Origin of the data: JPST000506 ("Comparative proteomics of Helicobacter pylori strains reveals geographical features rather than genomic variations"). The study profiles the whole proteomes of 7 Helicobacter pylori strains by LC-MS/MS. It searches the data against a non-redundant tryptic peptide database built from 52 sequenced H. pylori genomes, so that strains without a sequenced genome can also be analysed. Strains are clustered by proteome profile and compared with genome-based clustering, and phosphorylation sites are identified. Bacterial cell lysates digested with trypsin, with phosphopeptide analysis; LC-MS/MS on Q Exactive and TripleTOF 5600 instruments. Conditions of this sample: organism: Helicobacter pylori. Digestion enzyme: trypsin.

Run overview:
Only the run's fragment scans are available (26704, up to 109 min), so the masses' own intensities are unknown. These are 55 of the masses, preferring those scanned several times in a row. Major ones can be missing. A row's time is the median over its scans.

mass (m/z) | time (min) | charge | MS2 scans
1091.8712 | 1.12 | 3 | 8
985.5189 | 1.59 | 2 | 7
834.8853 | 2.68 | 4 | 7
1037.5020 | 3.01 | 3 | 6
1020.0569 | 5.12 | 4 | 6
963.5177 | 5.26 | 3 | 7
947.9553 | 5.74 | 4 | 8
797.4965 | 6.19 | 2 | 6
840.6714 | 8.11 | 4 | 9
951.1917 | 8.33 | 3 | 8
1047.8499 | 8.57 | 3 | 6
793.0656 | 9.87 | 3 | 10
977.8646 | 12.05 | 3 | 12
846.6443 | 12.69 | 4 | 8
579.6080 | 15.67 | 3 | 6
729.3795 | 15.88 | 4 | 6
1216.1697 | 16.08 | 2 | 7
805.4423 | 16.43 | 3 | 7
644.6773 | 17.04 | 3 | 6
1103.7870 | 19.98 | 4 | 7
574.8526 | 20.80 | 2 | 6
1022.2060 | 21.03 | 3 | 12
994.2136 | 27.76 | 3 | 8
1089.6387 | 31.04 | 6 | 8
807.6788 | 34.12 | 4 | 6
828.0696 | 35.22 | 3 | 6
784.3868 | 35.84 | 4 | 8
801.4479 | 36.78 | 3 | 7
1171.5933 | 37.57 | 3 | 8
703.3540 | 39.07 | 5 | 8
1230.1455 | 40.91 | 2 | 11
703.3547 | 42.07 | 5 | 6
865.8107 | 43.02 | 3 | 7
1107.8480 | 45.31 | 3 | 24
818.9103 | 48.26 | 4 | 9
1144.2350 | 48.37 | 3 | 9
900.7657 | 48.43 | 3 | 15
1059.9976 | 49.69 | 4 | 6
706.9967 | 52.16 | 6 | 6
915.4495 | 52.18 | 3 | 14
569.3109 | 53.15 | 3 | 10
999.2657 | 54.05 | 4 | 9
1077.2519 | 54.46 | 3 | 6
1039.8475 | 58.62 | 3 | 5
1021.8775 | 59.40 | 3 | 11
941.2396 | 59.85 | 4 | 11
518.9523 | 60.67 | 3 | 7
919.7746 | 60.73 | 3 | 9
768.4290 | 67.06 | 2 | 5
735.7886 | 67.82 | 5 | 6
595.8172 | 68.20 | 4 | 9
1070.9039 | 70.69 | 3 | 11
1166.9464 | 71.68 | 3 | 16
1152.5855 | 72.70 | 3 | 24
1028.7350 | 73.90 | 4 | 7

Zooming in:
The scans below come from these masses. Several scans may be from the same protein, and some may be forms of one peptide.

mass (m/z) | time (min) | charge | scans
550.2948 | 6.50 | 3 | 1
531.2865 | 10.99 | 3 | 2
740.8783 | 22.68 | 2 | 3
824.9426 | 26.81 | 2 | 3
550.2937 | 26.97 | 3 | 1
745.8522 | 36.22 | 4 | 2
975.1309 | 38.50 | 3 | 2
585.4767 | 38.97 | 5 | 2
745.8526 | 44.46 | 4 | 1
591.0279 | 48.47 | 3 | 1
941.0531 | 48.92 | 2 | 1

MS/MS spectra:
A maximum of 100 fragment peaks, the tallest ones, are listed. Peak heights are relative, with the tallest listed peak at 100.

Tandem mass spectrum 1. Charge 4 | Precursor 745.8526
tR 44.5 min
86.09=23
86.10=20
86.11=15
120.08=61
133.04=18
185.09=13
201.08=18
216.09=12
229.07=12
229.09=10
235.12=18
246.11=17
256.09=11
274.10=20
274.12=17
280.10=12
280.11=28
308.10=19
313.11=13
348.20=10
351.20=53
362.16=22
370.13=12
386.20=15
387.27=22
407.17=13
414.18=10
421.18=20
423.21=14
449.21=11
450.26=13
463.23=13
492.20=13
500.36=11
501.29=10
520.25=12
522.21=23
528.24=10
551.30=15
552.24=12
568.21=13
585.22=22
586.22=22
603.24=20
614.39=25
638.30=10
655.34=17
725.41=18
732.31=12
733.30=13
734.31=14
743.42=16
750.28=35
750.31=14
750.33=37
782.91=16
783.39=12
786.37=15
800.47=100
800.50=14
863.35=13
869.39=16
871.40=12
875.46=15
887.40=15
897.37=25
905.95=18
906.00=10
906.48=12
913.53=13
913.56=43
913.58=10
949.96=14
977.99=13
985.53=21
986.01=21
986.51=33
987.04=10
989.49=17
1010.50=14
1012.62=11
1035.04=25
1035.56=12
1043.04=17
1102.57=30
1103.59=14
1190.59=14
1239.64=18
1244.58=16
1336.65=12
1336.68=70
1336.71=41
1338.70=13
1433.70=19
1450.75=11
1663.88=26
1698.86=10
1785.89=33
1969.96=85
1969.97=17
Possible identities:
#1 (+57.02)-DTGGSQFFLC(+57.02)FVDLPHLDGEHTVFGK (confidence 0.35)
#2 D(+57.02)TGGSQFFLC(+57.02)FVDLPHLDGEHTVFGK (confidence 0.30)
#3 anything else (confidence 0.35)
Annotated peaks (best match):
y12: 1336.68
y3: 351.20
y17²⁺+i: 986.51
y10: 1102.57
y15: 1663.88
b8: 897.37
internal C(+57.02)FVD: 522.21
b6-H2O: 585.22
b6-NH3: 586.22
y17²⁺: 986.01
b6: 603.24
Imm-L/I: 86.10
b2: 274.10
y11: 1239.64
y16²⁺: 905.95
y13²⁺: 725.41
a2: 246.11
y9: 989.49
a8: 869.39
y14²⁺: 782.91
y21-H2O²⁺: 1244.58
y5: 551.30
b7: 750.31
b9: 1010.50
y10+i: 1103.59
b7-NH3: 733.30
b3-H2O: 313.11
y4: 450.26
internal DLPH: 463.23
internal PHLDG: 520.25
b4-H2O: 370.13
b7-H2O: 732.31
b2-H2O: 256.09
internal TVF: 348.20

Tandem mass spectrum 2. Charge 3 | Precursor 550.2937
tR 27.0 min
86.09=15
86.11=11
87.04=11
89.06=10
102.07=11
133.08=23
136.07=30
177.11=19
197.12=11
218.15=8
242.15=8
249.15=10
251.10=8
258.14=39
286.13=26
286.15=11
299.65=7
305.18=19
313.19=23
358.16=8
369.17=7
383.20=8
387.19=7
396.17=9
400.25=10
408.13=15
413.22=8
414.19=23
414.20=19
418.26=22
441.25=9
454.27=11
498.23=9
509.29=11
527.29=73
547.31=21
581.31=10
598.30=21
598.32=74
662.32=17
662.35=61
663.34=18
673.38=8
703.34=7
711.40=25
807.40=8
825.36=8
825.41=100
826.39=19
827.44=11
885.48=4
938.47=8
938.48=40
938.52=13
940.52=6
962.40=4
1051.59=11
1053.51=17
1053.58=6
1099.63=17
Possible identities:
#1 (+57.02)-DIQIAILYDELSAK (confidence 0.70)
#2 anything else (confidence 0.30)
Annotated peaks:
y7: 825.41
b5: 598.32
b4: 527.29
y6: 662.35
y8: 938.48
a2: 258.14
b6: 711.40
internal QIA: 313.19
y4: 418.26
y5: 547.31
y3: 305.18
b3: 414.20
b4-H2O: 509.29
y9: 1051.59
b2: 286.15
y4-H2O: 400.25
b5-NH3: 581.31
y2: 218.15
internal IQ: 242.15
internal DEL: 358.16
y7²⁺: 413.22
y12-H2O²⁺: 673.38
y7-H2O: 807.40

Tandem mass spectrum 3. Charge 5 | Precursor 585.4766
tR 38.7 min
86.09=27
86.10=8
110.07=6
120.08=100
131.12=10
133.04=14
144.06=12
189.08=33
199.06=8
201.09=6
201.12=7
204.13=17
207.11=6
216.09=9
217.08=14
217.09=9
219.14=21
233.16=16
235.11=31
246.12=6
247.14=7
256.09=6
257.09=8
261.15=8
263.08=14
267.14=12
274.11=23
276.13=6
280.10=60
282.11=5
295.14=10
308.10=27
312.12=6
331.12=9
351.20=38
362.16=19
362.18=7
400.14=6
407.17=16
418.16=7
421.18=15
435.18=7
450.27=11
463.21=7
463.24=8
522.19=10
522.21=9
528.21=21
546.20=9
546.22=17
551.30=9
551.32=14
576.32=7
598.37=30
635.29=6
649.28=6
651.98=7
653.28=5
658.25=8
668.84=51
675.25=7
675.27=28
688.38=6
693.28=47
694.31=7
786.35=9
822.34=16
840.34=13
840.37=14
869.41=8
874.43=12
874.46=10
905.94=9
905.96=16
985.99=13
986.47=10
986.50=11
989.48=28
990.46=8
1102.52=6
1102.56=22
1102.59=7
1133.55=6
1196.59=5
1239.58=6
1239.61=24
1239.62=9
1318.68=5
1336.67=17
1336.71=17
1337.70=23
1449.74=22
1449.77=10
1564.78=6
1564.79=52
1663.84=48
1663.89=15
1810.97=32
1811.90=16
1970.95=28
Possible identities:
#1 DTGGSQFFLC(+57.02)FVDLPHLDGEHTVFGK (confidence 0.99)
Annotated peaks:
y12²⁺: 668.84
y15: 1663.84
b7: 693.28
y3: 351.20
a2: 189.08
y16: 1810.97
y9: 989.48
b7-H2O: 675.27
y17: 1970.95
y11: 1239.61
b3: 274.11
y10: 1102.56
y13: 1449.74
b6-H2O: 528.21
y12: 1336.67
b6: 546.22
y2: 204.13
b8-H2O: 822.34
internal C(+57.02)FV: 407.17
y16²⁺: 905.96
y5: 551.32
y17²⁺: 985.99
b8: 840.34
y17²⁺+i: 986.50
y4: 450.27
y8: 874.46
b4: 331.12
b2: 217.09
internal C(+57.02)FVD: 522.21
internal DLPH: 463.24
b2-H2O: 199.06
b5: 418.16
internal FVD: 362.18
b5-H2O: 400.14
y14: 1564.78
y6: 688.38
internal QF: 276.13
Imm-H: 110.07
b3-H2O: 256.09
y12-H2O: 1318.68

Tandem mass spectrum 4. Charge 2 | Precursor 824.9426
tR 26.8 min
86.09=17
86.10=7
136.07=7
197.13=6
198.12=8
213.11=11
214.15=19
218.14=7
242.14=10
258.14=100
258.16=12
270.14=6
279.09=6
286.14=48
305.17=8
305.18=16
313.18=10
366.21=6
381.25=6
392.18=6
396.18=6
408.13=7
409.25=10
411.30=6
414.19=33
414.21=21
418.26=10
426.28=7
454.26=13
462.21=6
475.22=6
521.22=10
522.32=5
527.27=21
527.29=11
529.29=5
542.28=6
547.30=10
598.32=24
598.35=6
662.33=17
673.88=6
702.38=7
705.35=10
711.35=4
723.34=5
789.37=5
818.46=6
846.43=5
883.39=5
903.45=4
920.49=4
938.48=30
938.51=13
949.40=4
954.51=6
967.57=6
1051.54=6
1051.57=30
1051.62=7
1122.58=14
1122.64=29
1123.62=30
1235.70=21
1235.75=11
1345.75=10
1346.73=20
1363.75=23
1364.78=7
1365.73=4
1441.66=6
Possible identities:
#1 (+57.02)-DIQIAILYDELSAK (confidence 0.70)
#2 anything else (confidence 0.30)
Annotated peaks:
a2: 258.14
b2: 286.14
y9: 1051.57
y8: 938.48
b5: 598.32
y12: 1363.75
b4: 527.27
y11: 1235.70
b3: 414.21
y12-NH3: 1346.73
Imm-L/I: 86.09
y6: 662.33
y3: 305.18
y10: 1122.58
y12-H2O: 1345.75
internal LYDE: 521.22
internal QIA: 313.18
y4: 418.26
y5: 547.30
y2: 218.14
Imm-Y: 136.07
internal LYD: 392.18
b3-H2O: 396.18
y12-NH3²⁺: 673.88
internal IAIL: 411.30
y5-H2O: 529.29
y8-H2O: 920.49

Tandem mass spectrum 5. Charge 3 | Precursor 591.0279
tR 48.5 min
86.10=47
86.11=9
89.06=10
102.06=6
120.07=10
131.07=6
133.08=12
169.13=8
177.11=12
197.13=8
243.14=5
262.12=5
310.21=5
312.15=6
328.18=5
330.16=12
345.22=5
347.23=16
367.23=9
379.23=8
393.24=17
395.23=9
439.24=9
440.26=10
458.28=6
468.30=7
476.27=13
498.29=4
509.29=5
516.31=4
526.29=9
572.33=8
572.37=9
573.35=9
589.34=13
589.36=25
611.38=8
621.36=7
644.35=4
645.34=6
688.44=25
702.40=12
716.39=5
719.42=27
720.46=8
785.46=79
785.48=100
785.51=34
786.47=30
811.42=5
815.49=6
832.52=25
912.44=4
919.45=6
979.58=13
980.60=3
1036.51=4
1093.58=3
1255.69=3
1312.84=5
Possible identities: no reliable match

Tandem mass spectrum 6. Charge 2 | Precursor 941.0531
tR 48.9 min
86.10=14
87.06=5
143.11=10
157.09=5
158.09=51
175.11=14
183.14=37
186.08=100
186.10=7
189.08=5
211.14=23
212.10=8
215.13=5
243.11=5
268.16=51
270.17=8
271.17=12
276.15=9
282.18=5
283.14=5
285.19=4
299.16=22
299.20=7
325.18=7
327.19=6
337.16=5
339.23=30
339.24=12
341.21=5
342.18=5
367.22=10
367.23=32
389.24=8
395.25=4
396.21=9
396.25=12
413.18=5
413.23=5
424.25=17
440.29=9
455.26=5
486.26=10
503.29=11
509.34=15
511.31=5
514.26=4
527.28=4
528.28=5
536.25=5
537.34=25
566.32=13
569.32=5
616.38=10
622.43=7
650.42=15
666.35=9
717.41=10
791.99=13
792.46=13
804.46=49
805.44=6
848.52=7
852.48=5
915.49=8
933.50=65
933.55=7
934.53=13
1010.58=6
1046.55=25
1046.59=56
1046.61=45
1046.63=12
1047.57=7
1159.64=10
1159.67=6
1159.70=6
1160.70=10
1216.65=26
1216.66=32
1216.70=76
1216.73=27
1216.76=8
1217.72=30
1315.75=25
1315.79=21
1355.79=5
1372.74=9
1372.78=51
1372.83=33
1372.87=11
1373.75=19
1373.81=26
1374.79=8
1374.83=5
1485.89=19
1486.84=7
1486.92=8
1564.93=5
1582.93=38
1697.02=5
Possible identities:
#1 KAVPIGVGLIESTINLTR (confidence 0.99)
Annotated peaks:
y11: 1216.70
y8: 933.50
y9: 1046.59
y13: 1372.78
y7: 804.46
y15: 1582.93
internal VPIG: 367.23
y11+i: 1217.72
internal PIGVGL: 537.34
y12: 1315.75
y14: 1485.89
internal PIGVG: 424.25
b5: 509.34
Imm-L/I: 86.10
y1: 175.11
y15²⁺: 791.99
b4: 396.25
y4: 503.29
y6: 717.41
y5: 616.38
y4-NH3: 486.26
y8-H2O: 915.49
y3: 389.24
y10: 1159.67
y15-H2O: 1564.93
internal GLIE: 413.23
y13-NH3: 1355.79
b3-NH3: 282.18
Imm-N: 87.06

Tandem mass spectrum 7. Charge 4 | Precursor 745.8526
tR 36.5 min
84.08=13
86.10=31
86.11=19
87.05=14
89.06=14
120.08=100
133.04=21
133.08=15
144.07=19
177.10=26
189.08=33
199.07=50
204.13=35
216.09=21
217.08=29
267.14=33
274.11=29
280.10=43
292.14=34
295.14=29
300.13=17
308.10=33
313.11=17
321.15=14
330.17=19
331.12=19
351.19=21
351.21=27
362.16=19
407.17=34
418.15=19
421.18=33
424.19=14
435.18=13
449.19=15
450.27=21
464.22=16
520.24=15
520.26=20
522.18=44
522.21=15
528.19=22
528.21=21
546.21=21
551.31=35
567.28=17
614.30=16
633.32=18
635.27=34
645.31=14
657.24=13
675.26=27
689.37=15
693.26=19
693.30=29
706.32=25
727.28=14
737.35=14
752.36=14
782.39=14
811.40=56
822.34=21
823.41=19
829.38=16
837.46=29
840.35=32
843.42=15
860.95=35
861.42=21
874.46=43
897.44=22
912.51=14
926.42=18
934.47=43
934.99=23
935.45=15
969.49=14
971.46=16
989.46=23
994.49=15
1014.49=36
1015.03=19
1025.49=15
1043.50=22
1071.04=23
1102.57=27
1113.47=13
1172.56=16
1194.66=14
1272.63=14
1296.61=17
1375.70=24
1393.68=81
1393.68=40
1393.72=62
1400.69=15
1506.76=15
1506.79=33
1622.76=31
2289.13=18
Relative to scan 3, this peptide measures about 57.03 Da heavier. Shared peaks include that scan's b8, y2, y3, y4, y5, y8, y9 and y10. Moved by the same mass, divided by the ion's charge: that scan's y12 to 1393.68, y13 to 1506.76, y16²⁺ to 934.47, y17²⁺ to 1014.49.
Possible identities:
#1 DTGGSQFFLC(+57.02)FVDLPH(+57.02)LDGEHTVFGK (confidence 0.85)
#2 anything else (confidence 0.15)
Annotated peaks:
y14²⁺: 811.40
b2-H2O: 199.07
y8: 874.46
y16²⁺: 934.47
y12: 1393.68
y17²⁺: 1014.49
y2: 204.13
y15²⁺: 860.95
y5: 551.31
internal C(+57.02)FV: 407.17
internal FLC(+57.02): 421.18
b8: 840.35
Imm-L/I: 86.10
b7: 693.30
b3: 274.11
b2: 217.08
y10: 1102.57
b7-H2O: 675.26
y3: 351.21
internal PH(+57.02)LDGE: 706.32
y12-H2O: 1375.70
y18²⁺: 1071.04
y9: 989.46
internal TGG: 216.09
y4: 450.27
b6-H2O: 528.21
b6: 546.21
b8-H2O: 822.34
internal LC(+57.02)FV: 520.26
b4: 331.12
b5: 418.15
b24³⁺: 926.42
b4-H2O: 313.11
y11: 1296.61
y9-H2O: 971.46
y13: 1506.76
internal DLPH(+57.02): 520.24
b9-H2O: 935.45
b10: 1113.47
Imm-K-NH3: 84.08

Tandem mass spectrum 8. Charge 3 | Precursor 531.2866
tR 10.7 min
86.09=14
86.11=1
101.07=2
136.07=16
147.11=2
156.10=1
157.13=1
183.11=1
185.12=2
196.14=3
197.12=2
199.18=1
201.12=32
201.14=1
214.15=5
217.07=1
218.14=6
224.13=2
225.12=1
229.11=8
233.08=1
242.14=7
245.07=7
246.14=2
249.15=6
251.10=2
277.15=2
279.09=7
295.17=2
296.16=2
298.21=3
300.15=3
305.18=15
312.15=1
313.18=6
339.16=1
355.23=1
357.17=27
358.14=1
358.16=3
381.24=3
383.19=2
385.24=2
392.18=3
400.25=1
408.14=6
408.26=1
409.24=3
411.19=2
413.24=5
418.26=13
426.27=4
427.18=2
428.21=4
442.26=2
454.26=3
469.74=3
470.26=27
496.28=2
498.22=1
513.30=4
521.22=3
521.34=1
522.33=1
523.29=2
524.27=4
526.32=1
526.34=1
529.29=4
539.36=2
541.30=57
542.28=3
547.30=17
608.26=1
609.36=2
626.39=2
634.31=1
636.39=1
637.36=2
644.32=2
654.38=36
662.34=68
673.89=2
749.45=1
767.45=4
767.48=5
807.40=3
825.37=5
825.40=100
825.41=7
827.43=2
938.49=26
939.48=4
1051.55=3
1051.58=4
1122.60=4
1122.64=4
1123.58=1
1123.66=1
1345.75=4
Possible identities:
#1 DIQIAILYDELSAK (confidence 0.99)
Annotated peaks:
y7: 825.40
y6: 662.34
b5: 541.30
b6: 654.38
a2: 201.12
b3: 357.17
b4: 470.26
y8: 938.49
y5: 547.30
y3: 305.18
Imm-L/I: 86.09
y4: 418.26
b2: 229.11
internal IQ: 242.14
internal DE: 245.07
internal YD: 279.09
internal QIA: 313.18
y2: 218.14
internal YDE: 408.14
b5-NH3: 524.27
y5-H2O: 529.29
y12-H2O: 1345.75
internal IQIA: 426.27
a5: 513.30
b7: 767.45
y10: 1122.60
y9: 1051.55
internal DEL: 358.16
internal LYDE: 521.22
internal IAI: 298.21
internal LYD: 392.18
y7-H2O: 807.40
y8²⁺: 469.74
y6-H2O: 644.32
b6-NH3: 637.36
internal YD-CO: 251.10
internal IA: 185.12
a6: 626.39
b5-H2O: 523.29
a4: 442.26
internal LY: 277.15
y1: 147.11
y11-H2O²⁺: 609.36
y2-NH3²⁺: 101.07
b6-H2O: 636.39
internal IQI: 355.23
y4-H2O: 400.25
b7-H2O: 749.45
b3-H2O: 339.16

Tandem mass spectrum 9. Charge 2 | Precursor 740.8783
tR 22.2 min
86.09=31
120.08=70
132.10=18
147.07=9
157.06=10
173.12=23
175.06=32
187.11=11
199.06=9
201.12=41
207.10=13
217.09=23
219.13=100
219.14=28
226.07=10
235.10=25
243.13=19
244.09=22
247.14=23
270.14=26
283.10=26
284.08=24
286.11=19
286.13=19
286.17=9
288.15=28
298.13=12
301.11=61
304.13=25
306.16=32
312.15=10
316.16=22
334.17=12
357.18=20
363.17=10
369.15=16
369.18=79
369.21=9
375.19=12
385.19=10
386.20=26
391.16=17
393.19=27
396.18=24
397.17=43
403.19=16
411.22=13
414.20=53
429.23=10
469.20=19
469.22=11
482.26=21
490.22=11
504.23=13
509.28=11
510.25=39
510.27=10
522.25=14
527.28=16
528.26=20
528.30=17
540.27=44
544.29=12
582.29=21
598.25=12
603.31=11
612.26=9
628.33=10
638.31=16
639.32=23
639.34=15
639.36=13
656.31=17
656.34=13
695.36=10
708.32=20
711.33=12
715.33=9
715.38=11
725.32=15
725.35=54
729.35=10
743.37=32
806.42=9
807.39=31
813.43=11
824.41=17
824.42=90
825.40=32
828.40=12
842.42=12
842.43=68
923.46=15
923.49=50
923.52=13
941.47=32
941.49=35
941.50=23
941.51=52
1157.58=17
Possible identities:
#1 QGDIIESVVFSSSL (confidence 0.99)
Annotated peaks:
y2: 219.13
b8-H2O: 824.42
b8: 842.43
b3: 301.11
b7-H2O: 725.35
b4: 414.20
b9-H2O: 923.49
y5: 540.27
b4-NH3: 397.17
y2-H2O: 201.12
b5-NH3: 510.25
b7: 743.37
y3: 306.16
b8-NH3: 825.40
y8-H2O: 807.39
Imm-L/I: 86.09
y3-H2O: 288.15
y4: 393.19
b3-H2O: 283.10
a4: 386.20
internal FS: 235.10
b4-H2O: 396.18
b3-NH3: 284.08
internal FS-H2O: 217.09
b6-NH3: 639.32
b9: 941.50
internal GDI: 286.13
y1: 132.10
b6: 656.31
b11-H2O: 1157.58
b5: 527.28
b6-H2O: 638.31
y6: 639.34
y5-H2O: 522.25
y4-H2O: 375.19
internal VFS: 334.17
internal SV: 187.11
b5-H2O: 509.28
a6: 628.33
internal IESV: 429.23
internal SVV: 286.17

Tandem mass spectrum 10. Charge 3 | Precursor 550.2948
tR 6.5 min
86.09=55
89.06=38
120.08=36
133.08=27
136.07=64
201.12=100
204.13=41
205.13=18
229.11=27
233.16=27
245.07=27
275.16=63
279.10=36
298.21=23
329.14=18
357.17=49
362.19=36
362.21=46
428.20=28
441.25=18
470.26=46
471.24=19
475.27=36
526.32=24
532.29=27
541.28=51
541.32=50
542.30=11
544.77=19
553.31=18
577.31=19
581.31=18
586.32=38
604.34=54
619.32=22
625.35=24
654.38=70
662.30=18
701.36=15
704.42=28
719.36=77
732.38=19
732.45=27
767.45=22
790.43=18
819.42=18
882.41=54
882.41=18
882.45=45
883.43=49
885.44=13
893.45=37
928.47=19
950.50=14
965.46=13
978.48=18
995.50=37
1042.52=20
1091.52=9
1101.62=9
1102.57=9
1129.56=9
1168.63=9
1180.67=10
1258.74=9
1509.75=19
Possible identities: unknown

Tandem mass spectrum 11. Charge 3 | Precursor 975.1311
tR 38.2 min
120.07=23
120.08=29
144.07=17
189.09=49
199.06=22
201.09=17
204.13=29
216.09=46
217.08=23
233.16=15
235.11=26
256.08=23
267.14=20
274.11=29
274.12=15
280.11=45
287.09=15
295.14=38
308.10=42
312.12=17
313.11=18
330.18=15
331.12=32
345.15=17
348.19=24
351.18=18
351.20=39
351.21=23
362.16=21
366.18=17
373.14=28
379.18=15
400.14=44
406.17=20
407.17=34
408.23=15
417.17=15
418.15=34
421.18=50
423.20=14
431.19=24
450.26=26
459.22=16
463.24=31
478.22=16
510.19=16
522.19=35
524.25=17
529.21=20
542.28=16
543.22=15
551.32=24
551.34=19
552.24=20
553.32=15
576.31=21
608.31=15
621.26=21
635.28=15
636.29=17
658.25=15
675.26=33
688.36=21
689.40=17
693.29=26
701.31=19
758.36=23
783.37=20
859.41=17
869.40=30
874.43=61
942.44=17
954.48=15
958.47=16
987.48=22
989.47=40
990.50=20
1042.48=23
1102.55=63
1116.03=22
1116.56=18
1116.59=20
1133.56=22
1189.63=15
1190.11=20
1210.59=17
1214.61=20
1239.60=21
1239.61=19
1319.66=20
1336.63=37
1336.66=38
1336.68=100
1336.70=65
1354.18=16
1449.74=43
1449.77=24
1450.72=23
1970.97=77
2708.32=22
Same neutral mass as scan 3, at another charge and at about the same time. The peaks in common include scan 3's y5, y6, y9, y10, y11, y12, y13 and y17.
Possible identities:
#1 DTGGSQFFLC(+57.02)FVDLPHLDGEHTVFGK (confidence 0.99)
Annotated peaks:
y17: 1970.97
y10: 1102.55
y8: 874.43
internal FLC(+57.02): 421.18
a2: 189.09
b5-H2O: 400.14
y13: 1449.74
y9: 989.47
y3: 351.20
y12: 1336.66
b5: 418.15
internal C(+57.02)FV: 407.17
b7-H2O: 675.26
b4: 331.12
y2: 204.13
b3: 274.11
Imm-F: 120.08
b7: 693.29
y4: 450.26
internal TVF: 348.19
y5: 551.32
y18²⁺: 1042.48
b2: 217.08
b3-H2O: 256.08
y13+i: 1450.72
y19²⁺: 1116.03
b2-H2O: 199.06
internal FVD: 362.16
y6: 688.36
y12-NH3: 1319.66
b6-NH3: 529.21
y20²⁺+i: 1190.11
y11: 1239.61
b4-H2O: 313.11
y24²⁺: 1354.18
internal TVF-H2O: 330.18
internal FFL: 408.23
y20²⁺: 1189.63
internal QFF: 423.20

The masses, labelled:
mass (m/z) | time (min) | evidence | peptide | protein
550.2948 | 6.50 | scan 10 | unknown | -
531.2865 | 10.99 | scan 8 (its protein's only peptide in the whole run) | DIQIAILYDELSAK | DUF904 domain-containing protein (A0A3N5C890) (rests on one peptide)
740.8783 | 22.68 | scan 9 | QGDIIESVVFSSSL | Peptidyl-prolyl cis-trans isomerase (A0A221J901)
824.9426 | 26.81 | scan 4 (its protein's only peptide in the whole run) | (+57.02)-DIQIAILYDELSAK (uncertain) | DUF904 domain-containing protein (A0A3N5C890), if the peptide is right (rests on one peptide)
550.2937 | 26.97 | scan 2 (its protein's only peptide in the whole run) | (+57.02)-DIQIAILYDELSAK (uncertain) | DUF904 domain-containing protein (A0A3N5C890), if the peptide is right (rests on one peptide)
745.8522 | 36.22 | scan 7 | DTGGSQFFLC(+57.02)FVDLPH(+57.02)LDGEHTVFGK | Peptidyl-prolyl cis-trans isomerase (A0A221J901)
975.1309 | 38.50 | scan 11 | DTGGSQFFLC(+57.02)FVDLPHLDGEHTVFGK | Peptidyl-prolyl cis-trans isomerase (A0A221J901)
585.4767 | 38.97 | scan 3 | DTGGSQFFLC(+57.02)FVDLPHLDGEHTVFGK | Peptidyl-prolyl cis-trans isomerase (A0A221J901)
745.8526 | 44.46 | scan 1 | (+57.02)-DTGGSQFFLC(+57.02)FVDLPHLDGEHTVFGK (only a guess) | Peptidyl-prolyl cis-trans isomerase (A0A221J901), if the peptide is right
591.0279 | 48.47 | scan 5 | unknown | -
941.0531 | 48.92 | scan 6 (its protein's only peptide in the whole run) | KAVPIGVGLIESTINLTR | a variant or close relative of Purine-nucleoside phosphorylase (A0A7K1NZK8) (rests on one peptide)

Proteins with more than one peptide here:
- Scans 3, 7, 9 and 11: 2 peptides of Peptidyl-prolyl cis-trans isomerase (F7218_03255, A0A221J901). These scans cover residues 110-135 and 150-163 of its 163 residues. Scan 1 may belong here too.